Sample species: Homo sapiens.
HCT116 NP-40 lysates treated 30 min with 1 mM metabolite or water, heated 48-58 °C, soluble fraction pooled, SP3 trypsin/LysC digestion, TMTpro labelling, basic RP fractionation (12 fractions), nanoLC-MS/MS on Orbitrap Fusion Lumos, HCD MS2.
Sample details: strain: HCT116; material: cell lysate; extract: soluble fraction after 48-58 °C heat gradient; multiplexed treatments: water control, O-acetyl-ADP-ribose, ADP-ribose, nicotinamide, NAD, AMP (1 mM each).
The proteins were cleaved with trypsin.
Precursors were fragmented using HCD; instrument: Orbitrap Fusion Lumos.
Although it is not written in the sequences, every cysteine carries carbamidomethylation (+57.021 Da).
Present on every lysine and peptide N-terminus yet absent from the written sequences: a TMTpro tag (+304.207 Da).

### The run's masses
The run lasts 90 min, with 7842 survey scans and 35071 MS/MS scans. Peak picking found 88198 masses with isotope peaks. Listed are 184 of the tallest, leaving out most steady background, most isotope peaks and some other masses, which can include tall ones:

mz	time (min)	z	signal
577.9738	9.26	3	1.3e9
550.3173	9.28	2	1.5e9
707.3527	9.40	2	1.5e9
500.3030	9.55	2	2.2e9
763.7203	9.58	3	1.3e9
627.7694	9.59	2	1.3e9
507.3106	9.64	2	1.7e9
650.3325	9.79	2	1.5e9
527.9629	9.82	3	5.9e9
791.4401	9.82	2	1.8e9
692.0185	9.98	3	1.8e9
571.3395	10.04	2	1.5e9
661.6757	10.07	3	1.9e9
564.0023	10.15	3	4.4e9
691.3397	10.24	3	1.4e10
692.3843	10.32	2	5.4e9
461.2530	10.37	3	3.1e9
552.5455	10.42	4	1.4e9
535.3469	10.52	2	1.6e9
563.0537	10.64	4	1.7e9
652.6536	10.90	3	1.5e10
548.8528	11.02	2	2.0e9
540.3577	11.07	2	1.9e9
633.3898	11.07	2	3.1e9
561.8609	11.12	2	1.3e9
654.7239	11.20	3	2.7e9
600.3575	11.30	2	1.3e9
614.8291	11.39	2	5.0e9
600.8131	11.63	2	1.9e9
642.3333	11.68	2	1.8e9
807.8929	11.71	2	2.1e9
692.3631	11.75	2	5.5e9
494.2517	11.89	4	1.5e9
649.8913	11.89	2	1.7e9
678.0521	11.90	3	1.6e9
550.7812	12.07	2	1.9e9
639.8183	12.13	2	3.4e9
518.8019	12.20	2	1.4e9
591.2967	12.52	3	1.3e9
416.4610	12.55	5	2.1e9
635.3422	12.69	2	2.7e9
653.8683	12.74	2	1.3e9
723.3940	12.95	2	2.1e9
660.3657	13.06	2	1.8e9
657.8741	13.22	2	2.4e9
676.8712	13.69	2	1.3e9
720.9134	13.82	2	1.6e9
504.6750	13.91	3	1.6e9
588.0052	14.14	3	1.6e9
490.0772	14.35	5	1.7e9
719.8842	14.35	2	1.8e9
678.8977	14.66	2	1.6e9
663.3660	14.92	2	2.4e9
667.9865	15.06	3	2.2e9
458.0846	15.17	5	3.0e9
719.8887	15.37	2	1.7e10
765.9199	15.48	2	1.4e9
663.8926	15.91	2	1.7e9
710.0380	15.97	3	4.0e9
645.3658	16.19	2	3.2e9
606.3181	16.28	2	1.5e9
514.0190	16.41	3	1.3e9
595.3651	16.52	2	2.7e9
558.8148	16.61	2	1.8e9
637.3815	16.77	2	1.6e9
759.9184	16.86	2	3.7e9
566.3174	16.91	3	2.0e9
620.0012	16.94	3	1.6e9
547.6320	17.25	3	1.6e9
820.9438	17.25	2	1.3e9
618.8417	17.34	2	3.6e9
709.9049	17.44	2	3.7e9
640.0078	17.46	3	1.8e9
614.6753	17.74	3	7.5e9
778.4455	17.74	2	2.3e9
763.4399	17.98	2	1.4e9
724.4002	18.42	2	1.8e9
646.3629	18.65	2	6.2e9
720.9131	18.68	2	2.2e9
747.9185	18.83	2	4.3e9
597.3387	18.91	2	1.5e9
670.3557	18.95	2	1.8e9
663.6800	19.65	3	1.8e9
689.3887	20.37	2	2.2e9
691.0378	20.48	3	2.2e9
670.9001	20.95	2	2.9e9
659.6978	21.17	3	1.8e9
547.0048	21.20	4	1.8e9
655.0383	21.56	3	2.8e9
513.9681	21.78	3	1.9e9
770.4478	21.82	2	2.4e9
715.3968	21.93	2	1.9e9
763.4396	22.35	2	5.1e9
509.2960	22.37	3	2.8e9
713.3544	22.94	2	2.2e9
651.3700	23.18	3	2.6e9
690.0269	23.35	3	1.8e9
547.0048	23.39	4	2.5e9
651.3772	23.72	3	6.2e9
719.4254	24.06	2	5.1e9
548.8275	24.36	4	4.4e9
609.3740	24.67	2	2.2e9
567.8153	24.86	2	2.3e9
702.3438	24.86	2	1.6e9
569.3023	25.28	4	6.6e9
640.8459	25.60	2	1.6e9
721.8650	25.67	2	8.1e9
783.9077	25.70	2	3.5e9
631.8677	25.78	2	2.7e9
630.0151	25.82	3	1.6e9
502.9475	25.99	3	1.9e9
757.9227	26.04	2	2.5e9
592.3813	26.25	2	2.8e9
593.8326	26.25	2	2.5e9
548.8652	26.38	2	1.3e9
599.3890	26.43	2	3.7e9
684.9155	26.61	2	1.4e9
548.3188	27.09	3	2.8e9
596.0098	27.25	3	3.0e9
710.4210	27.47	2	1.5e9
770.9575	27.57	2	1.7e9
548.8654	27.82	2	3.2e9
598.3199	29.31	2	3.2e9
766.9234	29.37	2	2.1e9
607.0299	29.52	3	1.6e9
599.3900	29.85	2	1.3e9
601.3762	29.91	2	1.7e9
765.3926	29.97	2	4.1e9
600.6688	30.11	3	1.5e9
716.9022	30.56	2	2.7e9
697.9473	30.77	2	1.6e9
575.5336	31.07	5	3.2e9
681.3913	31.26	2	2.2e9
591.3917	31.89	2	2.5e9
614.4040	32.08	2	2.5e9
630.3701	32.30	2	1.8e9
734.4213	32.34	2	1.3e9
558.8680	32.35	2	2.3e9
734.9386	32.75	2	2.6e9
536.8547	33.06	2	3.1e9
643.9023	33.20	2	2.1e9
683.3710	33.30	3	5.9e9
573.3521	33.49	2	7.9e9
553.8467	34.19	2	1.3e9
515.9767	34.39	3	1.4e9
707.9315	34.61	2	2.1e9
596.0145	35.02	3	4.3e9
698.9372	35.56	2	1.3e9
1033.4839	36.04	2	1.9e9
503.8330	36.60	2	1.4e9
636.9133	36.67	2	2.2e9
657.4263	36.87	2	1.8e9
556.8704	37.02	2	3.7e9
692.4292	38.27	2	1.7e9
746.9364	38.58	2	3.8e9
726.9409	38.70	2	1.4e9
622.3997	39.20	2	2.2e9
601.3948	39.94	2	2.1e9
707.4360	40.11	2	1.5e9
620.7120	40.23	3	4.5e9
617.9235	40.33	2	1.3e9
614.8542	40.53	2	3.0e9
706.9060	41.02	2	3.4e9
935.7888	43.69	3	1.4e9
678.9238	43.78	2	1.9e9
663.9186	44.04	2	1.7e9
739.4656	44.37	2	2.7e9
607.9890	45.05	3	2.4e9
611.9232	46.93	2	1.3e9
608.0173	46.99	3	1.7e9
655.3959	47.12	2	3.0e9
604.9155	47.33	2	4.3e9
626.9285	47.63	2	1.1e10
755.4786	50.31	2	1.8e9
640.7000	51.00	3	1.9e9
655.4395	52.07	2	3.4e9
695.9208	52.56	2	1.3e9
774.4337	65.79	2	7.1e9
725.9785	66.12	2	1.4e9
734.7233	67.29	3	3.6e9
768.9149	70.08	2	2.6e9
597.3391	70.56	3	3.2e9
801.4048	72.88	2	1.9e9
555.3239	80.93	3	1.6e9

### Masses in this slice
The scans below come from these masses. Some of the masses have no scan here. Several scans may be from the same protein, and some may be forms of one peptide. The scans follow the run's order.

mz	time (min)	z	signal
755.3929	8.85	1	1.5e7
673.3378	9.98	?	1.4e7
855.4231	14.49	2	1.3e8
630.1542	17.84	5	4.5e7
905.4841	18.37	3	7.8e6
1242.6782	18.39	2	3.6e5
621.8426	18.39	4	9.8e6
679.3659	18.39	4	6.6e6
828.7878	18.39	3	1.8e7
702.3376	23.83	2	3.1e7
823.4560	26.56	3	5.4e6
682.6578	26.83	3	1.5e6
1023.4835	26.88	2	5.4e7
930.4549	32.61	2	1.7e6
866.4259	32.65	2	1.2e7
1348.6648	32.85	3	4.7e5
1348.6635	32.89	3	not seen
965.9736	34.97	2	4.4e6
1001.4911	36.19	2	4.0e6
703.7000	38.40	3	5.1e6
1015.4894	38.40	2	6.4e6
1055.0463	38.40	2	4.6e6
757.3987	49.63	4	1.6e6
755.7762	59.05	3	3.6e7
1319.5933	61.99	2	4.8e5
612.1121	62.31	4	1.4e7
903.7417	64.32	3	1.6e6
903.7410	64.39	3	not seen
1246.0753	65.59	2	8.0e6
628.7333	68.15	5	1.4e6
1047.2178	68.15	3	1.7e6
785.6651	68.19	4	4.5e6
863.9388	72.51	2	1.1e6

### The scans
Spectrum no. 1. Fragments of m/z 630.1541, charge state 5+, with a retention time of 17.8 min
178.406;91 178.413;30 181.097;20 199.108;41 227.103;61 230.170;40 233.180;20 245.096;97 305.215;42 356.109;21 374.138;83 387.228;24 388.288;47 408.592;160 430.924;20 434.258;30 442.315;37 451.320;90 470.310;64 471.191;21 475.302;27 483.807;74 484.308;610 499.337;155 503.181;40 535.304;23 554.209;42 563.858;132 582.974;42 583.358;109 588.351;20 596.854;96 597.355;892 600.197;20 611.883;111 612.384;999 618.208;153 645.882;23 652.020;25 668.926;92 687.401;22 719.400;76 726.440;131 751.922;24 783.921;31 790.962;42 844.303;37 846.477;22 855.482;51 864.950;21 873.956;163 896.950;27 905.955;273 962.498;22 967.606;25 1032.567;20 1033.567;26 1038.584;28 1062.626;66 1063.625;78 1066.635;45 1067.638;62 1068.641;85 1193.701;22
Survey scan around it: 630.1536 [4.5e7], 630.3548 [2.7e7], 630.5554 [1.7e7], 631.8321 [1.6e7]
Explained peaks: 451.320 = y1 | 442.315 = y2^2 | 499.337 = y3^2 | 563.858 = y4^2 | 612.384 = y5^2 | 408.592 = y5^3 | 668.926 = y6^2 | 726.440 = y7^2 | 790.962 = y8^2 | 855.482 = y9^2 | 652.020 = y11^3 | 434.258 = b1 | 535.304 = b2 | 967.606 = b3 | 484.308 = b3^2 | 1193.701 = b5 | 597.355 = b5^2 | 645.882 = b6^2 | 719.400 = b7^2 | 783.921 = b8^2 | 905.955 = b10^2 | 962.498 = b11^2 | 846.477 = y9-18^2 | 475.302 = b3-18^2 | 588.351 = b5-18^2 | 896.950 = b10-18^2 | 199.108 = int(PE-28) | 227.103 = int(PE) | 245.096 = int(PM[Oxidation]) | 374.138 = int(EPM[Oxidation]) | 471.191 = int(PEPM[Oxidation]) | 503.181 = int(EPM[Oxidation]E) | 618.208 = int(PM[Oxidation]EED) | 305.215 = intact tag
Top candidate: ETKPEPM[Oxidation]EEDLPENKK
Conf.: very high
Protein: Stress-induced-phosphoprotein 1 (STIP1, P31948)

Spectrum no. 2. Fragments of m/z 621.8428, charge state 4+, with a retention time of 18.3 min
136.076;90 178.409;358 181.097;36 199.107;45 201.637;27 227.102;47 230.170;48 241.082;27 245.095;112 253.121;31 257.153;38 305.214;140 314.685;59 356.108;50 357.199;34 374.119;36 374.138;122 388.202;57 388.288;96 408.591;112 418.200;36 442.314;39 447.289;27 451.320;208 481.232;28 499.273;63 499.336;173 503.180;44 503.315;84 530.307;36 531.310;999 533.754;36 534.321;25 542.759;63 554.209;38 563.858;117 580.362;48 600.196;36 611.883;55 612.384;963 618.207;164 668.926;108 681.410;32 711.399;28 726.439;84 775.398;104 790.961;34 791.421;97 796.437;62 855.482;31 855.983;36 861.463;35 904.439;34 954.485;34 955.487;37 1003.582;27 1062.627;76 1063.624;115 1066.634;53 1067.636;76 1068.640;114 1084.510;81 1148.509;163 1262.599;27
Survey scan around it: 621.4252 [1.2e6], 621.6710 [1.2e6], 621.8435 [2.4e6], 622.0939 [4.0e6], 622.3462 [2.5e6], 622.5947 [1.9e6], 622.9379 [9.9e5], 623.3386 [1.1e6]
Compared with scan 1, this peptide measures about 662.39 Da lighter. Recurring here: that scan's y3^2, y4^2, y5^2, y5^3, y6^2, y7^2, y8^2 and y9^2. Moved by the same mass: that scan's b5 to 531.310 (b2 here).
Explained peaks: 451.320 = y1 | 442.314 = y2^2 | 499.336 = y3^2 | 563.858 = y4^2 | 612.384 = y5^2 | 408.591 = y5^3 | 668.926 = y6^2 | 726.439 = y7^2 | 790.961 = y8^2 | 855.482 = y9^2 | 531.310 = b2 | 775.398 = b4 | 904.439 = b5 | 1148.509 = b7 | 711.399 = b4-64 | 1084.510 = b7-64 | 503.315 = a2 | 199.107 = int(EP-28) | 227.102 = int(EP) | 245.095 = int(PM[Oxidation]) | 356.108 = int(EED-18) | 374.119 = int(EED) | 374.138 = int(EPM[Oxidation]) | 503.180 = int(EPM[Oxidation]E) | 618.207 = int(PM[Oxidation]EED) | 305.214 = intact tag | 855.983 = y9^2 isotope
Top candidate: PEPM[Oxidation]EEDLPENKK
Conf.: very high
Protein: Stress-induced-phosphoprotein 1 (STIP1, P31948)

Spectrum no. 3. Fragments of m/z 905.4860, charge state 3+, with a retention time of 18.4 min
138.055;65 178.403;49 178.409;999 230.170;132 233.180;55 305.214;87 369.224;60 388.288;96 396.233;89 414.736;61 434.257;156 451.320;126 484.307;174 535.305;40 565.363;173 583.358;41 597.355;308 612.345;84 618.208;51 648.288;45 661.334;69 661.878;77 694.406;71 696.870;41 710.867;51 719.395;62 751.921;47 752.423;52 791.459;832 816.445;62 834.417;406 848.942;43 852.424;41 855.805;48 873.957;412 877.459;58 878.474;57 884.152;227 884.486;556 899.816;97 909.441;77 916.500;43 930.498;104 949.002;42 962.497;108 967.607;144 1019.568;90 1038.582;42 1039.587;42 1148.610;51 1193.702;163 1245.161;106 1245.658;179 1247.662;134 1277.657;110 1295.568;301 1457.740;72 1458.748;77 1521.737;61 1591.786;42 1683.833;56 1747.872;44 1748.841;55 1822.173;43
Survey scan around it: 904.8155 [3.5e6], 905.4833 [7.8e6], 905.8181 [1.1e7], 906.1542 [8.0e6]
Against scan 1, this peptide measures about 432.30 Da lighter. The peaks in common include scan 1's b2, b3, b3^2, b5, b5^2, b7^2, b11^2 and y1. Shifted by that mass, divided by the ion's charge: scan 1's y5^2 to 396.233 (y4^2 here).
Explained peaks: 451.320 = y1 | 565.363 = y2 | 694.406 = y3 | 791.459 = y4 | 396.233 = y4^2 | 1019.568 = y6 | 1148.610 = y7 | 1277.657 = y8 | 1521.737 = y10 | 434.257 = b1 | 535.305 = b2 | 967.607 = b3 | 484.307 = b3^2 | 1193.702 = b5 | 597.355 = b5^2 | 719.395 = b7^2 | 962.497 = b11^2 | 1457.740 = y10-64 | 1683.833 = y12-64 | 884.152 = p-64^3 | 899.816 = p-17^3 | 618.208 = int(PM[Oxidation]EED) | 305.214 = intact tag | 884.486 = p-64^3 isotope | 1458.748 = y10-64 isotope
Top candidate: ETKPEPM[Oxidation]EEDLPENK
Conf.: very high
Protein: Stress-induced-phosphoprotein 1 (STIP1, P31948)

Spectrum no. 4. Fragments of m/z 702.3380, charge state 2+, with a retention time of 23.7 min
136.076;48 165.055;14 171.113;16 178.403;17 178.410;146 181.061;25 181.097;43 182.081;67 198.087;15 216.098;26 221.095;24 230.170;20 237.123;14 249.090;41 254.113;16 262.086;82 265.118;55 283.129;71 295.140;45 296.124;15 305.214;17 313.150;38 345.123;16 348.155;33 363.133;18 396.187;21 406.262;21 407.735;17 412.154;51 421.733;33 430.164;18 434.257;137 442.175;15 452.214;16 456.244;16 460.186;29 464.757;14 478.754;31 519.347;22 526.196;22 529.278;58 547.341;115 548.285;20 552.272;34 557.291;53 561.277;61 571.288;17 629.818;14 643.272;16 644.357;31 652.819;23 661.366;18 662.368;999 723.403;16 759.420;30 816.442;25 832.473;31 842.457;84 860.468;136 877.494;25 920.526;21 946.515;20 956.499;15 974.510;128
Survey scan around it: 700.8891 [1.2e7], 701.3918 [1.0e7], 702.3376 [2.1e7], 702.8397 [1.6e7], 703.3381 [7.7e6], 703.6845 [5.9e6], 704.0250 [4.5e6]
Explained peaks: 182.081 = y1 | 283.129 = y2 | 430.164 = y3 | 434.257 = b1 | 547.341 = b2 | 662.368 = b3 | 759.420 = b4 | 860.468 = b5 | 974.510 = b6 | 265.118 = y2-18 | 412.154 = y3-18 | 526.196 = y4-18 | 644.357 = b3-18 | 842.457 = b5-18 | 956.499 = b6-18 | 406.262 = a1 | 519.347 = a2 | 832.473 = a5 | 946.515 = a6 | 198.087 = int(TN-18) | 216.098 = int(TN) | 221.095 = int(M[Oxidation]T-28) | 249.090 = int(M[Oxidation]T) | 262.086 = int(NM[Oxidation]) | 295.140 = int(PTN-18) | 313.150 = int(PTN) | 345.123 = int(TNM[Oxidation]-18) | 363.133 = int(TNM[Oxidation]) | 460.186 = int(PTNM[Oxidation]) | 136.076 = imm(Y) | 305.214 = intact tag
Top candidate: ELDPTNM[Oxidation]TY
Conf.: very high
Protein: Stress-induced-phosphoprotein 1 (STIP1, P31948)

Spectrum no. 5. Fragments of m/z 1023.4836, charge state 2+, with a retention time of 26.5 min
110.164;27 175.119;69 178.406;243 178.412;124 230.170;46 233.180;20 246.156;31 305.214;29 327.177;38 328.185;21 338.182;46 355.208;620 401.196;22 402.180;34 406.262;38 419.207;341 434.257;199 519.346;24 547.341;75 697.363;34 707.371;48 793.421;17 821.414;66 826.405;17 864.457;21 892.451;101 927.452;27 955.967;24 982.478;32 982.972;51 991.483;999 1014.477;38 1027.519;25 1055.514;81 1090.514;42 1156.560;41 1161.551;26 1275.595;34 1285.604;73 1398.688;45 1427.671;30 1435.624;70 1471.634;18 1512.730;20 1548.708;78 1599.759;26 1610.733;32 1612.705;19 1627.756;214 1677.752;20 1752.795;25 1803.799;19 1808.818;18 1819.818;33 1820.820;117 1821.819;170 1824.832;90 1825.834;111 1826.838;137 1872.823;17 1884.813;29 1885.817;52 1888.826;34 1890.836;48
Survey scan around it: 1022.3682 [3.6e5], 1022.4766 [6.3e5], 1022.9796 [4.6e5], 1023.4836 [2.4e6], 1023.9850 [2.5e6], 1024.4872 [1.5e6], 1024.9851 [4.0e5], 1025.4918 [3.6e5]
Explained peaks: 175.119 = y1 | 419.207 = y3 | 1612.705 = y13 | 434.257 = b1 | 547.341 = b2 | 707.371 = b3 | 821.414 = b4 | 892.451 = b5 | 1055.514 = b6 | 1156.560 = b7 | 1285.604 = b8 | 1398.688 = b9 | 1512.730 = b10 | 1627.756 = b11 | 355.208 = y3-64 | 401.196 = y3-18 | 402.180 = y3-17 | 697.363 = y6-64 | 826.405 = y7-64 | 927.452 = y8-64 | 1090.514 = y9-64 | 1161.551 = y10-64 | 1275.595 = y11-64 | 1435.624 = y12-64 | 1548.708 = y13-64 | 1610.733 = b11-17 | 406.262 = a1 | 519.346 = a2 | 793.421 = a4 | 864.457 = a5 | 1027.519 = a6 | 1599.759 = a11 | 991.483 = p-64^2 | 1014.477 = p-18^2 | 305.214 = intact tag
Top candidate: EICNAYTELNDPM[Oxidation]R
Conf.: very high
Protein: Lysine--tRNA ligase (KARS1, Q15046)

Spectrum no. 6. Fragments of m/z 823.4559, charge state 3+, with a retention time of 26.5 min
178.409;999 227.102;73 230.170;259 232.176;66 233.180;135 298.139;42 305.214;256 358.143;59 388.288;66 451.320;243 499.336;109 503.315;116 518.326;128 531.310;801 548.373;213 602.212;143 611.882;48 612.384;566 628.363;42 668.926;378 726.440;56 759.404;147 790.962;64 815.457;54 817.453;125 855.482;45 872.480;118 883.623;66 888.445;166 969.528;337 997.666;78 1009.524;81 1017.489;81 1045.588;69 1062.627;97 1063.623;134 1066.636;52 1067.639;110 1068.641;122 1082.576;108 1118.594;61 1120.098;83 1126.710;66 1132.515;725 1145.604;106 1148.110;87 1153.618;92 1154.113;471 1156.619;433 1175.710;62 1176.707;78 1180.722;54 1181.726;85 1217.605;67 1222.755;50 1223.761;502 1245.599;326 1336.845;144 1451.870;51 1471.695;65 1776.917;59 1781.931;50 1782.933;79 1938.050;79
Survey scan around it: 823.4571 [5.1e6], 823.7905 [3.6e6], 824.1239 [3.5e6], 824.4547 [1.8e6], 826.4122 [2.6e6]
Compared with scan 2, the neutral mass is about 16.00 Da lighter. The peaks in common include that scan's b2, y1, y3^2, y5^2, y6^2, y7^2, y8^2 and y9^2. Shifted by that mass: that scan's b4 to 759.404, b5 to 888.445, b7 to 1132.515.
Explained peaks: 451.320 = y1 | 883.623 = y2 | 997.666 = y3 | 499.336 = y3^2 | 1126.710 = y4 | 1223.761 = y5 | 612.384 = y5^2 | 1336.845 = y6 | 668.926 = y6^2 | 1451.870 = y7 | 726.440 = y7^2 | 790.962 = y8^2 | 855.482 = y9^2 | 1938.050 = y11 | 969.528 = y11^2 | 531.310 = b2 | 628.363 = b3 | 759.404 = b4 | 888.445 = b5 | 1017.489 = b6 | 1132.515 = b7 | 1245.599 = b8 | 1471.695 = b10 | 1009.524 = b12^2 | 503.315 = a2 | 1217.605 = a8 | 817.453 = p-18^3 | 227.102 = int(EP) | 358.143 = int(EPM) | 602.212 = int(PMEED) | 305.214 = intact tag
Top candidate: PEPMEEDLPENKK
Conf.: very high
Protein: Stress-induced-phosphoprotein 1 (STIP1, P31948)

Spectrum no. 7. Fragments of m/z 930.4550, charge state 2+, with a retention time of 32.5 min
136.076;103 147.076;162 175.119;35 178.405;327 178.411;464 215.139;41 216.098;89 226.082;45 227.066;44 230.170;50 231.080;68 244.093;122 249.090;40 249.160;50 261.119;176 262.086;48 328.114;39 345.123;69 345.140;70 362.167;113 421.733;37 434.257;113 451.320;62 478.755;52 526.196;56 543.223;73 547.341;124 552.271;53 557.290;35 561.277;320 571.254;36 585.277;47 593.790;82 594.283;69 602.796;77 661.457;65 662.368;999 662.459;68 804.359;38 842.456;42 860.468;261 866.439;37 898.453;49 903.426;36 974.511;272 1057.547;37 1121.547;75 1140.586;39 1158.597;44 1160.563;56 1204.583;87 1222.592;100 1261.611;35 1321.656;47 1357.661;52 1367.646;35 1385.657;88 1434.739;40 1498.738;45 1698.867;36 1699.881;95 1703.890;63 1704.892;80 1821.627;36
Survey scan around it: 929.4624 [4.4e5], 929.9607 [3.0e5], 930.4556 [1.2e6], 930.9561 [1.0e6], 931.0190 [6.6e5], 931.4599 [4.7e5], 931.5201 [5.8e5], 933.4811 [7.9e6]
Relative to scan 4, this peptide measures about 456.23 Da heavier. The peaks in common include scan 4's b1, b2, b3, b5 and b6.
Explained peaks: 147.076 = y1 | 261.119 = y2 | 362.167 = y3 | 434.257 = b1 | 547.341 = b2 | 662.368 = b3 | 860.468 = b5 | 974.511 = b6 | 1121.547 = b7 | 1222.592 = b8 | 1385.657 = b9 | 1498.738 = b10 | 244.093 = y2-17 | 345.140 = y3-17 | 842.456 = b5-18 | 1057.547 = b7-64 | 1158.597 = b8-64 | 1204.583 = b8-18 | 1321.656 = b9-64 | 1367.646 = b9-18 | 1434.739 = b10-64 | 1357.661 = a9 | 898.453 = p-64^2 | 215.139 = int(IT) | 216.098 = int(TN) | 231.080 = int(M[Oxidation]T-18) | 249.090 = int(M[Oxidation]T) | 262.086 = int(NM[Oxidation]) | 526.196 = int(NM[Oxidation]TY) | 136.076 = imm(Y)
Top candidate: ELDPTNM[Oxidation]TYITNQ
Conf.: very high
Protein: Stress-induced-phosphoprotein 1 (STIP1, P31948)

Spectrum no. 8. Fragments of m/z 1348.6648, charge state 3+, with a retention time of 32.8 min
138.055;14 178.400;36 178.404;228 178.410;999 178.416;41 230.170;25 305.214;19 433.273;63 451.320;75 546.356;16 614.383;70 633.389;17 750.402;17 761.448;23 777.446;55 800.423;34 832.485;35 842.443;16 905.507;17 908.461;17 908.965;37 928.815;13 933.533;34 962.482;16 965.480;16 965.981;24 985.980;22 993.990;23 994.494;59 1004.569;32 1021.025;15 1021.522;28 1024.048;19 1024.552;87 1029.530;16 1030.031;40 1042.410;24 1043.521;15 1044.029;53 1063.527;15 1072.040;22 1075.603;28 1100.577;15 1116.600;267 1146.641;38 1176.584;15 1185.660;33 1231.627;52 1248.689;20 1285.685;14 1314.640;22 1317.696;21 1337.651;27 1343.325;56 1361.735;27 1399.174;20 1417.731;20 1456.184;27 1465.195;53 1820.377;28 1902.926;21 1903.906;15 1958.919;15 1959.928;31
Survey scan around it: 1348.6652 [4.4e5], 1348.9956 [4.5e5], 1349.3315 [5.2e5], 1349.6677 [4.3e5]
Explained peaks: 451.320 = y1 | 614.383 = y2 | 777.446 = y3 | 905.507 = y4 | 1116.600 = y6 | 1231.627 = y7 | 1417.731 = y9 | 1958.919 = y14 | 433.273 = b1 | 546.356 = b2 | 633.389 = b3 | 761.448 = b4 | 832.485 = b5 | 933.533 = b6 | 1004.569 = b7 | 1075.603 = b8 | 1146.641 = b9 | 1361.735 = b11 | 800.423 = b13^2 | 908.461 = b15^2 | 965.480 = b16^2 | 993.990 = b17^2 | 1043.521 = b18^2 | 1072.040 = b19^2 | 1063.527 = b19-17^2 | 1456.184 = b26-17^2 | 305.214 = intact tag | 965.981 = b16^2 isotope | 1959.928 = y14 isotope
Top candidate: QLSQATAAATNHTTDNGVGPEEESVDPNQYYK
Conf.: very high
Protein: Lysine--tRNA ligase (KARS1, Q15046)

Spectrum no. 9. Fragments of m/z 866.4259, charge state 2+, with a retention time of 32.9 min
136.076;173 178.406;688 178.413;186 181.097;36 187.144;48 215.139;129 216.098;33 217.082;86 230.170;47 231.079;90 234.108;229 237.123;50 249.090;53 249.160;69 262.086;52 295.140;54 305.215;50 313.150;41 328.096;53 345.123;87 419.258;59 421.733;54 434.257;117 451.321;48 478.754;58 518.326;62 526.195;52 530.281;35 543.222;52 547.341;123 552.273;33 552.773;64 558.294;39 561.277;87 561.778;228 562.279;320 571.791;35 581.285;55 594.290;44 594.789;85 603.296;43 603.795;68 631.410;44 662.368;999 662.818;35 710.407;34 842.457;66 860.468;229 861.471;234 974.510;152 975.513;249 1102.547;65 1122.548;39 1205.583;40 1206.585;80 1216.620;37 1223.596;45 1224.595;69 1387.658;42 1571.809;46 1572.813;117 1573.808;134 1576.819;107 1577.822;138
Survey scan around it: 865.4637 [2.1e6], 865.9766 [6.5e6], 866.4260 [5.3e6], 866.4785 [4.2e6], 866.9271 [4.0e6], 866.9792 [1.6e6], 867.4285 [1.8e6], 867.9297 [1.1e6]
Relative to scan 7, the neutral mass is about 128.06 Da lighter. The peaks in common include scan 7's b1, b2, b3, b5 and b6. Shifted by that mass: scan 7's y3 to 234.108 (y2 here).
Explained peaks: 234.108 = y2 | 434.257 = b1 | 547.341 = b2 | 662.368 = b3 | 860.468 = b5 | 974.510 = b6 | 216.098 = y2-18 | 217.082 = y2-17 | 842.457 = b5-18 | 295.140 = int(PTN-18) | 313.150 = int(PTN) | 526.195 = int(NM[Oxidation]TY) | 136.076 = imm(Y) | 305.215 = intact tag | 861.471 = b5 isotope
Top candidate: ELDPTNM[Oxidation]TYITN
Conf.: very high
Protein: Stress-induced-phosphoprotein 1 (STIP1, P31948)

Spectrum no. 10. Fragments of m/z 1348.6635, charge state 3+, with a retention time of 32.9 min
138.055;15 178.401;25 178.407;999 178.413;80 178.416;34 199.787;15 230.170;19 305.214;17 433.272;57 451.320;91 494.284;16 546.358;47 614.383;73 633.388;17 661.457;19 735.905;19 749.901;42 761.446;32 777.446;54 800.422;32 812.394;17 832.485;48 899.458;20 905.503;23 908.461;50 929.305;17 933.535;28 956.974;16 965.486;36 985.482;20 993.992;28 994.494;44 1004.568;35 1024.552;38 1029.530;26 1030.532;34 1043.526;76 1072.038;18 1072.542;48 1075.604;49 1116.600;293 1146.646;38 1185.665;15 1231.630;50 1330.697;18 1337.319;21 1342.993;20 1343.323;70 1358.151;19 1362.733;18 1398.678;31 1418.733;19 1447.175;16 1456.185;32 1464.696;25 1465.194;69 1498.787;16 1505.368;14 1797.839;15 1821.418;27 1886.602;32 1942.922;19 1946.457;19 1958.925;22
The same precursor as scan 8 and at about the same time. The peaks in common include scan 8's b19^2, y1, y2, y3, y4, y6, y7 and y14.
Explained peaks: 451.320 = y1 | 614.383 = y2 | 777.446 = y3 | 905.503 = y4 | 1116.600 = y6 | 1231.630 = y7 | 1330.697 = y8 | 1958.925 = y14 | 433.272 = b1 | 546.358 = b2 | 633.388 = b3 | 761.446 = b4 | 832.485 = b5 | 933.535 = b6 | 1004.568 = b7 | 1075.604 = b8 | 1146.646 = b9 | 1498.787 = b12 | 749.901 = b12^2 | 800.422 = b13^2 | 908.461 = b15^2 | 965.486 = b16^2 | 993.992 = b17^2 | 1043.526 = b18^2 | 1072.038 = b19^2 | 1464.696 = b26^2 | 1797.839 = y31-17^2 | 899.458 = b15-18^2 | 956.974 = b16-17^2 | 985.482 = b17-17^2 | 1456.185 = b26-17^2 | 1342.993 = p-17^3 | 305.214 = intact tag | 994.494 = b17^2 isotope | 1343.323 = p-17^3 isotope | 1465.194 = b26^2 isotope
Top candidate: QLSQATAAATNHTTDNGVGPEEESVDPNQYYK
Conf.: very high
Protein: Lysine--tRNA ligase (KARS1, Q15046)

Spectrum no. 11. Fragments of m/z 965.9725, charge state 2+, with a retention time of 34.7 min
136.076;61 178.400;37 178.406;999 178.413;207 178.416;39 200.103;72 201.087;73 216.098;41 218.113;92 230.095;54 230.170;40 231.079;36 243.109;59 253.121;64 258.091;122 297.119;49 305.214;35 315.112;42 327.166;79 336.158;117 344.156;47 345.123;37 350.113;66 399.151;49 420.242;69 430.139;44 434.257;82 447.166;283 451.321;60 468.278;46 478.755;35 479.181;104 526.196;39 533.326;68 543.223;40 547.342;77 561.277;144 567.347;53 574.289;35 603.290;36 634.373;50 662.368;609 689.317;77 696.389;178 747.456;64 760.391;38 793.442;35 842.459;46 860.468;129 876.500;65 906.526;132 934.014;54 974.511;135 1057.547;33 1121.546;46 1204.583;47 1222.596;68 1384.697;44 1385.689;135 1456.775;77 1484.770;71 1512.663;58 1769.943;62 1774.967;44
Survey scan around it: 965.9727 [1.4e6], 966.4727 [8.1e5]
Relative to scan 7, the neutral mass is about 71.03 Da heavier. The peaks in common include that scan's b1, b2, b3, b5, b6, b7 and b8. Moved by the same mass: that scan's y1 to 218.113 (y2 here).
Explained peaks: 218.113 = y2 | 434.257 = b1 | 547.342 = b2 | 662.368 = b3 | 860.468 = b5 | 974.511 = b6 | 1121.546 = b7 | 1222.596 = b8 | 200.103 = y2-18 | 201.087 = y2-17 | 842.459 = b5-18 | 1057.547 = b7-64 | 1204.583 = b8-18 | 634.373 = a3 | 344.156 = int(TNQ) | 526.196 = int(NM[Oxidation]TY) | 136.076 = imm(Y) | 305.214 = intact tag
Top candidate: ELDPTNM[Oxidation]TYITNQA
Conf.: very high
Protein: Stress-induced-phosphoprotein 1 (STIP1, P31948)

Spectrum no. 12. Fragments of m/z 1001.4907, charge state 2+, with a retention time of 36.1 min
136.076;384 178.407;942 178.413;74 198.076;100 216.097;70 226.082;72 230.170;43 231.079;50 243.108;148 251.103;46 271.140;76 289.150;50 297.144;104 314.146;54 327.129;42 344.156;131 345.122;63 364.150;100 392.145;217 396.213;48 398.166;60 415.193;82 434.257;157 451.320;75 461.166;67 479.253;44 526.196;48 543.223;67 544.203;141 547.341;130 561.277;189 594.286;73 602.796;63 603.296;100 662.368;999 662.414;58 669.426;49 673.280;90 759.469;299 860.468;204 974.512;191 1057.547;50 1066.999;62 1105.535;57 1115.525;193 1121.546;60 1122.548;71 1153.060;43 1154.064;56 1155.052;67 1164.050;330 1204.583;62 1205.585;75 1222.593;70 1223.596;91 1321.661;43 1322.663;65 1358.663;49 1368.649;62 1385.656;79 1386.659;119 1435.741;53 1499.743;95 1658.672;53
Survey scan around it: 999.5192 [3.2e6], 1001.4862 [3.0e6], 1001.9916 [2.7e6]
Compared with scan 11, the neutral mass is about 71.04 Da heavier. The peaks in common include that scan's b1, b2, b3, b5, b6, b7 and b8. Shifted by that mass: that scan's y2 to 289.150 (y3 here).
Explained peaks: 289.150 = y3 | 434.257 = b1 | 547.341 = b2 | 662.368 = b3 | 860.468 = b5 | 974.512 = b6 | 1121.546 = b7 | 1222.593 = b8 | 1385.656 = b9 | 271.140 = y3-18 | 1057.547 = b7-64 | 1204.583 = b8-18 | 1321.661 = b9-64 | 314.146 = int(NQA) | 344.156 = int(TNQ) | 415.193 = int(TNQA) | 479.253 = int(TYIT) | 526.196 = int(NM[Oxidation]TY) | 136.076 = imm(Y) | 1122.548 = b7 isotope | 1205.585 = b8-18 isotope | 1223.596 = b8 isotope | 1322.663 = b9-64 isotope | 1386.659 = b9 isotope
Top candidate: ELDPTNM[Oxidation]TYITNQAA
Conf.: very high
Protein: Stress-induced-phosphoprotein 1 (STIP1, P31948)

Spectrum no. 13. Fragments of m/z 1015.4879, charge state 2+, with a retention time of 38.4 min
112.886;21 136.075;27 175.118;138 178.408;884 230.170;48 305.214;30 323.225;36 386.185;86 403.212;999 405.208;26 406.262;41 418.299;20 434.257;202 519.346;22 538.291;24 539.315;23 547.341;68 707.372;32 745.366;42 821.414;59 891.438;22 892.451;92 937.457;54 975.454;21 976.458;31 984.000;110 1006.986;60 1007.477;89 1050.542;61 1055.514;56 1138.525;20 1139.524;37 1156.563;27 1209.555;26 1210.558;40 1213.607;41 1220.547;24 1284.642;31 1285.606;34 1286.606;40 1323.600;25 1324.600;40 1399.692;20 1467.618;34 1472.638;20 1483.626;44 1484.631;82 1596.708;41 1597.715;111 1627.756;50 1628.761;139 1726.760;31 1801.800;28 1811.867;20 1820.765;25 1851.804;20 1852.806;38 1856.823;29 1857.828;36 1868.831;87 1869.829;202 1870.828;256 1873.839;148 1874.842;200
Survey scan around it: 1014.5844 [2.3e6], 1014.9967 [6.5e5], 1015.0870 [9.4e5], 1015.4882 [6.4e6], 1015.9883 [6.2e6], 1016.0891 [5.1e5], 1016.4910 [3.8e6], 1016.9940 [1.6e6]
Compared with scan 5, the neutral mass is about 15.99 Da lighter. Recurring here: that scan's b3, b4, b5, b6, b7, b8, b11 and y1. Shifted by that mass: scan 5's y3 to 403.212, y13 to 1596.708.
Explained peaks: 175.118 = y1 | 403.212 = y3 | 745.366 = y6 | 975.454 = y8 | 1138.525 = y9 | 1209.555 = y10 | 1323.600 = y11 | 1483.626 = y12 | 1596.708 = y13 | 434.257 = b1 | 547.341 = b2 | 707.372 = b3 | 821.414 = b4 | 892.451 = b5 | 1055.514 = b6 | 1156.563 = b7 | 1285.606 = b8 | 1627.756 = b11 | 386.185 = y3-17 | 406.262 = a1 | 519.346 = a2 | 136.075 = imm(Y) | 305.214 = intact tag | 1286.606 = b8 isotope | 1324.600 = y11 isotope
Top candidate: EICNAYTELNDPMR
Conf.: very high
Protein: Lysine--tRNA ligase (KARS1, Q15046)

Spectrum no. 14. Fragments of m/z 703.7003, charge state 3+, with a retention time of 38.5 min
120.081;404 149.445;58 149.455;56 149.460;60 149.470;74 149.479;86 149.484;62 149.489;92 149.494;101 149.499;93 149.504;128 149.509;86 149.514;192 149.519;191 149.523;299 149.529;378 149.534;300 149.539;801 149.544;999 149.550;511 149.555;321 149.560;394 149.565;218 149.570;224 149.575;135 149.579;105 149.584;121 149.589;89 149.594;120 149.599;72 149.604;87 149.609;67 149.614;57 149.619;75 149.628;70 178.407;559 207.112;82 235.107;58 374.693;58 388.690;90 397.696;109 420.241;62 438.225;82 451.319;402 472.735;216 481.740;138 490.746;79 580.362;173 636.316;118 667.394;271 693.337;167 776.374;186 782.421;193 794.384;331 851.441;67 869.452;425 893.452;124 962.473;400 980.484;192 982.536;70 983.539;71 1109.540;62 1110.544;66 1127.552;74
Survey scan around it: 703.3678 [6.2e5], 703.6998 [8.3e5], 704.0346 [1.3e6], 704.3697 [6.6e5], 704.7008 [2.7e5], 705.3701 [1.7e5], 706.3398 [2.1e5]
Explained peaks: 451.319 = y1 | 580.362 = y2 | 667.394 = y3 | 782.421 = y4 | 869.452 = y5 | 982.536 = y6 | 420.241 = b1 | 636.316 = b3 | 693.337 = b4 | 794.384 = b5 | 893.452 = b6 | 980.484 = b7 | 1127.552 = b8 | 851.441 = y5-18 | 776.374 = b5-18 | 962.473 = b7-18 | 1109.540 = b8-18 | 120.081 = imm(F) | 983.539 = y6 isotope | 1110.544 = b8-18 isotope
Top candidate: DSEGTVSFLSDSEK
Conf.: very high
Protein: cGMP-specific 3',5'-cyclic phosphodiesterase (PDE5A, O76074)

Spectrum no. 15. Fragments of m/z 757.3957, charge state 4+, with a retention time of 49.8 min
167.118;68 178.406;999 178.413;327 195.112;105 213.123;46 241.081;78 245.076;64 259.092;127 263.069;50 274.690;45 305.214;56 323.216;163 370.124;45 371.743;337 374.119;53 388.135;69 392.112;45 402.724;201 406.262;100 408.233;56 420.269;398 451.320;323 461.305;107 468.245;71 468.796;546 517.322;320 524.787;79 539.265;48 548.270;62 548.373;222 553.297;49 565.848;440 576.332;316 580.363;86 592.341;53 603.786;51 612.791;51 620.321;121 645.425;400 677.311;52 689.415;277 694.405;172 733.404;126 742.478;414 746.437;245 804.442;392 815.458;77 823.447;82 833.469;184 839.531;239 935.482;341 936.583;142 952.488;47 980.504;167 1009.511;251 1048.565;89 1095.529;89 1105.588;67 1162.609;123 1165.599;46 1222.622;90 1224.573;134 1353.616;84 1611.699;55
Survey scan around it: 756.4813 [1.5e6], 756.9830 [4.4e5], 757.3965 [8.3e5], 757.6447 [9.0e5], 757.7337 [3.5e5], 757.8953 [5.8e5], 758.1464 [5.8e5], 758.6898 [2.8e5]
Explained peaks: 451.320 = y1 | 548.373 = y2 | 274.690 = y2^2 | 645.425 = y3 | 323.216 = y3^2 | 742.478 = y4 | 371.743 = y4^2 | 839.531 = y5 | 420.269 = y5^2 | 936.583 = y6 | 468.796 = y6^2 | 517.322 = y7^2 | 565.848 = y8^2 | 461.305 = b2 | 576.332 = b3 | 689.415 = b4 | 746.437 = b5 | 833.469 = b6 | 980.504 = b7 | 1095.529 = b8 | 1224.573 = b9 | 1353.616 = b10 | 1611.699 = b12 | 815.458 = b6-18 | 167.118 = int(PP-28) | 195.112 = int(PP) | 241.081 = int(EE-18) | 245.076 = int(DE) | 259.092 = int(EE) | 263.069 = int(M[Oxidation]D) | 370.124 = int(EEE-18) | 374.119 = int(DEE) | 388.135 = int(EEE) | 392.112 = int(M[Oxidation]DE) | 305.214 = intact tag
Top candidate: GVDLGSM[Oxidation]DEEEEIATPPPPPPPK
Conf.: very high
Protein: Stress-induced-phosphoprotein 1 (STIP1, P31948)

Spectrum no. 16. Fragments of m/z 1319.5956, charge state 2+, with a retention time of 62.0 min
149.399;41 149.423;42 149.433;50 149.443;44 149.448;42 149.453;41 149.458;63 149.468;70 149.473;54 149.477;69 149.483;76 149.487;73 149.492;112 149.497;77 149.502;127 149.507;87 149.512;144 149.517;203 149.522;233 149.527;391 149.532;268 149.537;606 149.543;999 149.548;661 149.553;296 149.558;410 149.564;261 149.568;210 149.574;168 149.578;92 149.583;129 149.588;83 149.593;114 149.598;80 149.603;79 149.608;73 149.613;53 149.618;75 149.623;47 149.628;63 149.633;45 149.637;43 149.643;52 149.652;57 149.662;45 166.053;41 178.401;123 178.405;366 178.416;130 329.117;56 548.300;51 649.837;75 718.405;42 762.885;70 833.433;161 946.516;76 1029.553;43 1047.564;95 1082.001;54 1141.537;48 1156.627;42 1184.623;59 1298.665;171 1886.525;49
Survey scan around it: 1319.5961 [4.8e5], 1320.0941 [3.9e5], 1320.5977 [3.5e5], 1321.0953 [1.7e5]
Explained peaks: 166.053 = y1 | 329.117 = y2 | 548.300 = b2 | 718.405 = b4 | 833.433 = b5 | 946.516 = b6 | 1047.564 = b7 | 1184.623 = b8 | 1298.665 = b9 | 649.837 = b9^2 | 762.885 = b11^2 | 1082.001 = b16^2 | 1029.553 = b7-18 | 1156.627 = a8
Top candidate: NEGIDLTHNPEFTTCEFYM[Oxidation]
Conf.: high
Protein: Lysine--tRNA ligase (KARS1, Q15046)

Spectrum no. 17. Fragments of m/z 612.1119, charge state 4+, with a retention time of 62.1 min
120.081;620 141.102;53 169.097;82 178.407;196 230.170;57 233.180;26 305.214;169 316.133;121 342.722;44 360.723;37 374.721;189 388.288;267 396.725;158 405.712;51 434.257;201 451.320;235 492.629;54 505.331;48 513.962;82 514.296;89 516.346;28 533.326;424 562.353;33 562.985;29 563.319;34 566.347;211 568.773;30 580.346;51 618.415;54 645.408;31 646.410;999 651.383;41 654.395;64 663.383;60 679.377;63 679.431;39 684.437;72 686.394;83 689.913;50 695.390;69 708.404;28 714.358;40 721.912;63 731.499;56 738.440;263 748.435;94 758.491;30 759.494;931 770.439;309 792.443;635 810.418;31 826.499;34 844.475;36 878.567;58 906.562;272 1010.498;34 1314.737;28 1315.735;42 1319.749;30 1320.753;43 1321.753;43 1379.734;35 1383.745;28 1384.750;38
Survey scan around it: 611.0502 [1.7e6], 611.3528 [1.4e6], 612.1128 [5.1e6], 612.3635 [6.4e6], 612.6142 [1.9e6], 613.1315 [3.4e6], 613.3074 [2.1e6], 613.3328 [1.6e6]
Explained peaks: 451.320 = y1 | 566.347 = y2 | 695.390 = y3 | 792.443 = y4 | 396.725 = y4^2 | 686.394 = y6^2 | 721.912 = y7^2 | 770.439 = y8^2 | 513.962 = y8^3 | 562.985 = y9^3 | 434.257 = b1 | 533.326 = b2 | 646.410 = b3 | 759.494 = b4 | 906.562 = b5 | 654.395 = y6-64^2 | 689.913 = y7-64^2 | 738.440 = y8-64^2 | 505.331 = a2 | 618.415 = a3 | 731.499 = a4 | 878.567 = a5 | 141.102 = int(PA-28) | 169.097 = int(PA) | 316.133 = int(PAM[Oxidation]) | 580.346 = int(M[Oxidation]K) | 651.383 = int(AM[Oxidation]K) | 748.435 = int(PAM[Oxidation]K) | 120.081 = imm(F) | 305.214 = intact tag | 514.296 = y8^3 isotope | 563.319 = y9^3 isotope
Top candidate: EVLLFPAM[Oxidation]KPEDK
Conf.: very high
Protein: Lysine--tRNA ligase (KARS1, Q15046)

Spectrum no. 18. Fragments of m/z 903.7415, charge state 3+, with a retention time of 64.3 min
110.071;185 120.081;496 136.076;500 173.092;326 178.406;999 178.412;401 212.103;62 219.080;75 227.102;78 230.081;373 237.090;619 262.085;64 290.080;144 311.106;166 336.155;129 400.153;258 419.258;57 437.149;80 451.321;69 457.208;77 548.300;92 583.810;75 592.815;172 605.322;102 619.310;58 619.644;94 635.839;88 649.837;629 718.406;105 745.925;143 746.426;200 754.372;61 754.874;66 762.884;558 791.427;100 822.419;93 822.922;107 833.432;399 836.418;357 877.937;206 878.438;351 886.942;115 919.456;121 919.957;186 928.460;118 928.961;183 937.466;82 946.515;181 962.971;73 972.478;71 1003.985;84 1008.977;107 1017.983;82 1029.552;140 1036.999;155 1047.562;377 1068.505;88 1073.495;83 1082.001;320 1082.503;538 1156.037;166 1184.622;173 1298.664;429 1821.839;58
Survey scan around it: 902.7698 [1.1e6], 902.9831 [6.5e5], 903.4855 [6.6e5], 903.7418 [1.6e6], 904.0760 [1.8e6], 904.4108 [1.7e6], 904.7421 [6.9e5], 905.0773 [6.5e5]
Against scan 16, this peptide measures about 71.03 Da heavier. Shared peaks include that scan's b5, b6, b7, b8, b9, b9^2, b11^2 and b16^2. Shifted by that mass: scan 16's y2 to 400.153 (y3 here).
Explained peaks: 237.090 = y2 | 400.153 = y3 | 419.258 = b1 | 548.300 = b2 | 605.322 = b3 | 718.406 = b4 | 833.432 = b5 | 946.515 = b6 | 1047.562 = b7 | 1184.622 = b8 | 592.815 = b8^2 | 1298.664 = b9 | 649.837 = b9^2 | 762.884 = b11^2 | 836.418 = b12^2 | 886.942 = b13^2 | 937.466 = b14^2 | 1082.001 = b16^2 | 173.092 = y2-64 | 219.080 = y2-18 | 336.155 = y3-64 | 1029.552 = b7-18 | 583.810 = b8-18^2 | 754.372 = b11-17^2 | 877.937 = b13-18^2 | 928.460 = b14-18^2 | 1008.977 = b15-17^2 | 1073.495 = b16-17^2 | 212.103 = int(NP) | 227.102 = int(PE) | 262.085 = int(TC) | 290.080 = int(CE) | 311.106 = int(YM[Oxidation]) | 437.149 = int(CEF) | 110.071 = imm(H) | 120.081 = imm(F) | 136.076 = imm(Y) | 754.874 = b11-17^2 isotope | 878.438 = b13-18^2 isotope | 928.961 = b14-18^2 isotope | 1082.503 = b16^2 isotope
Top candidate: NEGIDLTHNPEFTTCEFYM[Oxidation]A
Conf.: very high
Protein: Lysine--tRNA ligase (KARS1, Q15046)

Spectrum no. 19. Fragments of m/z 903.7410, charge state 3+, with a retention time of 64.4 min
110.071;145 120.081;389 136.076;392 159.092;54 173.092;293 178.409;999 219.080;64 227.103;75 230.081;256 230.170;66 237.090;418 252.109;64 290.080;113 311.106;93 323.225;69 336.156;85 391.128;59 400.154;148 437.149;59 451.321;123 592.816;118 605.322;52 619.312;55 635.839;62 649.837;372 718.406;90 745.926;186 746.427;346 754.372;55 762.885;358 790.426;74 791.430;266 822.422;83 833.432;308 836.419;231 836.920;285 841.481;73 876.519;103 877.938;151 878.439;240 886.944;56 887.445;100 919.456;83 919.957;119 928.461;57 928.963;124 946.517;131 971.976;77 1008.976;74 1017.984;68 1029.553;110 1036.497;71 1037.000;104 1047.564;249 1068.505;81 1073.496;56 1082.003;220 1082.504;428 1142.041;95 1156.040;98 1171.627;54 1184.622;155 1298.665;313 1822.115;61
The same precursor as scan 18 and at about the same time. Recurring here: scan 18's b9, b9^2, b11^2, b12^2, b13^2, b16^2, y2 and y3.
Explained peaks: 237.090 = y2 | 400.154 = y3 | 605.322 = b3 | 718.406 = b4 | 833.432 = b5 | 946.517 = b6 | 1047.564 = b7 | 1184.622 = b8 | 592.816 = b8^2 | 1298.665 = b9 | 649.837 = b9^2 | 762.885 = b11^2 | 836.419 = b12^2 | 886.944 = b13^2 | 1082.003 = b16^2 | 173.092 = y2-64 | 219.080 = y2-18 | 336.156 = y3-64 | 1029.553 = b7-18 | 754.372 = b11-17^2 | 877.938 = b13-18^2 | 928.461 = b14-18^2 | 1008.976 = b15-17^2 | 1073.496 = b16-17^2 | 227.103 = int(PE) | 252.109 = int(HN) | 290.080 = int(CE) | 311.106 = int(YM[Oxidation]) | 391.128 = int(TCE) | 437.149 = int(CEF) | 110.071 = imm(H) | 120.081 = imm(F) | 136.076 = imm(Y) | 836.920 = b12^2 isotope | 878.439 = b13-18^2 isotope | 887.445 = b13^2 isotope | 928.963 = b14-18^2 isotope | 1082.504 = b16^2 isotope
Top candidate: NEGIDLTHNPEFTTCEFYM[Oxidation]A
Conf.: very high
Protein: Lysine--tRNA ligase (KARS1, Q15046)

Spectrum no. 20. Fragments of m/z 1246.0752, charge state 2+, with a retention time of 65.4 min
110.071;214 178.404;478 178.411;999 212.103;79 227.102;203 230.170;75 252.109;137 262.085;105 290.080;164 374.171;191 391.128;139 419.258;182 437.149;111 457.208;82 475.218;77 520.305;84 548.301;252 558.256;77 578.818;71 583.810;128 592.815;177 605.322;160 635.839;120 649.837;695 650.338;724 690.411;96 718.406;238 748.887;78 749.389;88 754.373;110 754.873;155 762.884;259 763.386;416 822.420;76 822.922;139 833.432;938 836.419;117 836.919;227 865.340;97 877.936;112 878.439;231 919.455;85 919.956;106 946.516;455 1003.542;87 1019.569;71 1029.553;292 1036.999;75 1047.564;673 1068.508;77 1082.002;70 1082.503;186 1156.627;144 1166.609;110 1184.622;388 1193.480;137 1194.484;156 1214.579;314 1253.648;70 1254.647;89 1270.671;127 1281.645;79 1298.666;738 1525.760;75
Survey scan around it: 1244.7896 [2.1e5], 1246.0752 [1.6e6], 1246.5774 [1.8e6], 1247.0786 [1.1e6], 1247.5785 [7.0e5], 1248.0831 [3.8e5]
Against scan 16, the neutral mass is about 147.04 Da lighter. Shared peaks include that scan's b5, b6, b7, b8, b9, b9^2, b11^2 and b16^2.
Explained peaks: 1193.480 = y9 | 419.258 = b1 | 548.301 = b2 | 605.322 = b3 | 718.406 = b4 | 833.432 = b5 | 946.516 = b6 | 1047.564 = b7 | 1184.622 = b8 | 1298.666 = b9 | 649.837 = b9^2 | 762.884 = b11^2 | 836.419 = b12^2 | 1082.002 = b16^2 | 1029.553 = b7-18 | 1166.609 = b8-18 | 1281.645 = b9-17 | 754.373 = b11-17^2 | 877.936 = b13-18^2 | 520.305 = a2 | 690.411 = a4 | 1019.569 = a7 | 1156.627 = a8 | 1270.671 = a9 | 212.103 = int(NP) | 227.102 = int(PE) | 252.109 = int(HN) | 262.085 = int(TC) | 290.080 = int(CE) | 374.171 = int(PEF) | 391.128 = int(TCE) | 437.149 = int(CEF) | 475.218 = int(PEFT) | 110.071 = imm(H) | 650.338 = b9^2 isotope | 754.873 = b11-17^2 isotope | 763.386 = b11^2 isotope | 836.919 = b12^2 isotope | 878.439 = b13-18^2 isotope | 1194.484 = y9 isotope
Top candidate: NEGIDLTHNPEFTTCEFY
Conf.: very high
Protein: Lysine--tRNA ligase (KARS1, Q15046)

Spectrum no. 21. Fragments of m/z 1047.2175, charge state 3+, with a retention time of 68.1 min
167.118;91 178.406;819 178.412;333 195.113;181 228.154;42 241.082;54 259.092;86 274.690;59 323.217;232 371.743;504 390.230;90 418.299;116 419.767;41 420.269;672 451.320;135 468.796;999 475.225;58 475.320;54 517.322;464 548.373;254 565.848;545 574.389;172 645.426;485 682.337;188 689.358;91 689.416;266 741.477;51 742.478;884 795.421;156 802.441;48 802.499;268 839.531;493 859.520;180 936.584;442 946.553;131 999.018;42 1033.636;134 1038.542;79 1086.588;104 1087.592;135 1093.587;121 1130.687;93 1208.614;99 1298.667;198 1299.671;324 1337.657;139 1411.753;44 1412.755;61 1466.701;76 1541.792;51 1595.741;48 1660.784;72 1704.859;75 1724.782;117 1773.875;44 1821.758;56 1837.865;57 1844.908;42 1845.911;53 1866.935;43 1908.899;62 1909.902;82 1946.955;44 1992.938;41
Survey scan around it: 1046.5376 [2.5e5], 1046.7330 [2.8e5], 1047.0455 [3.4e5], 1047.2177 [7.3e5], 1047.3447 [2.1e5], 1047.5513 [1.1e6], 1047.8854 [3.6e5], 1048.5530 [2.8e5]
Against scan 15, this peptide measures about 113.08 Da heavier. The peaks in common include scan 15's y4, y4^2, y5, y5^2, y6, y6^2, y7^2 and y8^2. Shifted by that mass: scan 15's b2 to 574.389 (b3 here), b3 to 689.416 (b4 here), b4 to 802.499 (b5 here), b5 to 859.520 (b6 here), b6 to 946.553 (b7 here).
Explained peaks: 451.320 = y1 | 548.373 = y2 | 274.690 = y2^2 | 645.426 = y3 | 323.217 = y3^2 | 742.478 = y4 | 371.743 = y4^2 | 839.531 = y5 | 420.269 = y5^2 | 936.584 = y6 | 468.796 = y6^2 | 1033.636 = y7 | 517.322 = y7^2 | 1130.687 = y8 | 565.848 = y8^2 | 418.299 = b1 | 475.320 = b2 | 574.389 = b3 | 689.416 = b4 | 802.499 = b5 | 859.520 = b6 | 946.553 = b7 | 1093.587 = b8 | 1208.614 = b9 | 1337.657 = b10 | 1466.701 = b11 | 1595.741 = b12 | 1724.782 = b13 | 1837.865 = b14 | 1908.899 = b15 | 1660.784 = b13-64 | 1773.875 = b14-64 | 1844.908 = b15-64 | 167.118 = int(PP-28) | 195.113 = int(PP) | 241.082 = int(EE-18) | 259.092 = int(EE) | 1845.911 = b15-64 isotope | 1909.902 = b15 isotope
Top candidate: LGVDLGSM[Oxidation]DEEEEIATPPPPPPPK
Conf.: very high
Protein: Stress-induced-phosphoprotein 1 (STIP1, P31948)

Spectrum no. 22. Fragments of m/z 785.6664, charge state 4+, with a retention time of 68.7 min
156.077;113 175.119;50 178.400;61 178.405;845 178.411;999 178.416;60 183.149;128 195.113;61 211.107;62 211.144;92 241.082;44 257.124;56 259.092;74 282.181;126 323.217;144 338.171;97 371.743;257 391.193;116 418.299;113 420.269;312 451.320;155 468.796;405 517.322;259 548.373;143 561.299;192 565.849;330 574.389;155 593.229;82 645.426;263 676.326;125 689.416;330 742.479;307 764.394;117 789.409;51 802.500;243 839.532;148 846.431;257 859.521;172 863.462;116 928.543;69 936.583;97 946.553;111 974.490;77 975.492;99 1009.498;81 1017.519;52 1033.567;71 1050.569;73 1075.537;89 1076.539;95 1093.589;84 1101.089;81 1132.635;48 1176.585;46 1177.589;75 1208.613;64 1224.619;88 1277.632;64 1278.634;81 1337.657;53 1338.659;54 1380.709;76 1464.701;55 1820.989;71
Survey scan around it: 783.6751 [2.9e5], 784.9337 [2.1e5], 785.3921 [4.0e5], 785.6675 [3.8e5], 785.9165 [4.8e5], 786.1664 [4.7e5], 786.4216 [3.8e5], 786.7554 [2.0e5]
Same neutral mass as scan 21, at another charge. Recurring here: scan 21's y4, y4^2, y5, y5^2, y6, y6^2, y7^2 and y8^2.
Explained peaks: 451.320 = y1 | 548.373 = y2 | 645.426 = y3 | 323.217 = y3^2 | 742.479 = y4 | 371.743 = y4^2 | 839.532 = y5 | 420.269 = y5^2 | 936.583 = y6 | 468.796 = y6^2 | 517.322 = y7^2 | 565.849 = y8^2 | 418.299 = b1 | 574.389 = b3 | 689.416 = b4 | 802.500 = b5 | 859.521 = b6 | 946.553 = b7 | 1093.589 = b8 | 1208.613 = b9 | 1337.657 = b10 | 928.543 = b7-18 | 195.113 = int(PP) | 241.082 = int(EE-18) | 259.092 = int(EE) | 1338.659 = b10 isotope
Top candidate: LGVDLGSM[Oxidation]DEEEEIATPPPPPPPK
Conf.: very high
Protein: Stress-induced-phosphoprotein 1 (STIP1, P31948)

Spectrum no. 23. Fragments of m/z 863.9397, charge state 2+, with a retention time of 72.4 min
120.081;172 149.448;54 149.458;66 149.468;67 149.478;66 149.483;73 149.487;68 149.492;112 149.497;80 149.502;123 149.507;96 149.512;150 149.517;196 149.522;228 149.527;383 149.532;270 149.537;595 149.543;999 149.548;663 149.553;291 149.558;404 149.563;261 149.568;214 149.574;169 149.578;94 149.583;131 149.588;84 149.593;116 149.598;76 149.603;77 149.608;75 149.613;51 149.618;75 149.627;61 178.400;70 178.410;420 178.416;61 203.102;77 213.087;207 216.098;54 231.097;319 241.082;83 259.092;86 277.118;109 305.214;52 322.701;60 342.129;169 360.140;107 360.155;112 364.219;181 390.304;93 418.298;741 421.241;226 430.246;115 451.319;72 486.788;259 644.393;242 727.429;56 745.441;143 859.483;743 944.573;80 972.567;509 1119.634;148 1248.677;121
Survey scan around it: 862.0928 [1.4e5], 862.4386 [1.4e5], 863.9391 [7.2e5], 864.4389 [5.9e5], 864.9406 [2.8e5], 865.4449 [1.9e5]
Explained peaks: 418.298 = b1 | 644.393 = b3 | 745.441 = b4 | 859.483 = b5 | 972.567 = b6 | 1119.634 = b7 | 1248.677 = b8 | 231.097 = y2-18 | 360.140 = y3-18 | 727.429 = b4-18 | 390.304 = a1 | 944.573 = a6 | 120.081 = imm(F) | 305.214 = intact tag
Top candidate: LPETNLFETEET
Conf.: very high
Protein: Lysine--tRNA ligase (KARS1, Q15046)

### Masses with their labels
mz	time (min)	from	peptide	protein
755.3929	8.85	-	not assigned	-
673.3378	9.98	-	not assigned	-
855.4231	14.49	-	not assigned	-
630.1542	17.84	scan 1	ETKPEPM[Oxidation]EEDLPENKK	STIP1
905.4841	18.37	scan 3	ETKPEPM[Oxidation]EEDLPENK	STIP1
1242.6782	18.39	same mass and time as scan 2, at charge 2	PEPM[Oxidation]EEDLPENKK	STIP1
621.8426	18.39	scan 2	PEPM[Oxidation]EEDLPENKK	STIP1
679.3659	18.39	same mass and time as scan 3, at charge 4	ETKPEPM[Oxidation]EEDLPENK	STIP1
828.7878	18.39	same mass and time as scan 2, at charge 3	PEPM[Oxidation]EEDLPENKK	STIP1
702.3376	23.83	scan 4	ELDPTNM[Oxidation]TY	STIP1
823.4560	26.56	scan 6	PEPMEEDLPENKK	STIP1
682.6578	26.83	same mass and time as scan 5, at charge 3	EICNAYTELNDPM[Oxidation]R	KARS1
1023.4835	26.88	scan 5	EICNAYTELNDPM[Oxidation]R	KARS1
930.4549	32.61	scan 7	ELDPTNM[Oxidation]TYITNQ	STIP1
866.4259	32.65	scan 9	ELDPTNM[Oxidation]TYITN	STIP1
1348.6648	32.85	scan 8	QLSQATAAATNHTTDNGVGPEEESVDPNQYYK	KARS1
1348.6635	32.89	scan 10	QLSQATAAATNHTTDNGVGPEEESVDPNQYYK	KARS1
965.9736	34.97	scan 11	ELDPTNM[Oxidation]TYITNQA	STIP1
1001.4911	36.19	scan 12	ELDPTNM[Oxidation]TYITNQAA	STIP1
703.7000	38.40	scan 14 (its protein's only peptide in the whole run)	DSEGTVSFLSDSEK	PDE5A (rests on one peptide)
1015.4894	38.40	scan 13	EICNAYTELNDPMR	KARS1
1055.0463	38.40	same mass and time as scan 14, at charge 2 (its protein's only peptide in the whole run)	DSEGTVSFLSDSEK	PDE5A (rests on one peptide)
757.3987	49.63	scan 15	GVDLGSM[Oxidation]DEEEEIATPPPPPPPK	STIP1
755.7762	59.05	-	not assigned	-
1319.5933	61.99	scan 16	NEGIDLTHNPEFTTCEFYM[Oxidation]	KARS1
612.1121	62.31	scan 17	EVLLFPAM[Oxidation]KPEDK	KARS1
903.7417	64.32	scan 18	NEGIDLTHNPEFTTCEFYM[Oxidation]A	KARS1
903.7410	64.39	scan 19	NEGIDLTHNPEFTTCEFYM[Oxidation]A	KARS1
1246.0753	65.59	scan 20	NEGIDLTHNPEFTTCEFY	KARS1
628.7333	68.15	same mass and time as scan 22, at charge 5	LGVDLGSM[Oxidation]DEEEEIATPPPPPPPK	STIP1
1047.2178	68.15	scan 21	LGVDLGSM[Oxidation]DEEEEIATPPPPPPPK	STIP1
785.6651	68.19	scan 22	LGVDLGSM[Oxidation]DEEEEIATPPPPPPPK	STIP1
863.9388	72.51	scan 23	LPETNLFETEET	KARS1

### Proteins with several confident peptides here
- Scans 1, 2, 3, 4, 6, 7, 9, 11, 12, 15, 21 and 22: 10 peptides of Stress-induced-phosphoprotein 1 (STIP1, P31948). These scans cover residues 183-206, 208-223 and 253-267 of its 543 residues.
- Scans 5, 8, 10, 13, 16, 17, 18, 19, 20 and 23: 7 peptides of Lysine--tRNA ligase (KARS1, Q15046). These scans cover residues 47-78, 324-343, 408-419, 494-507 and 566-578 of its 597 residues.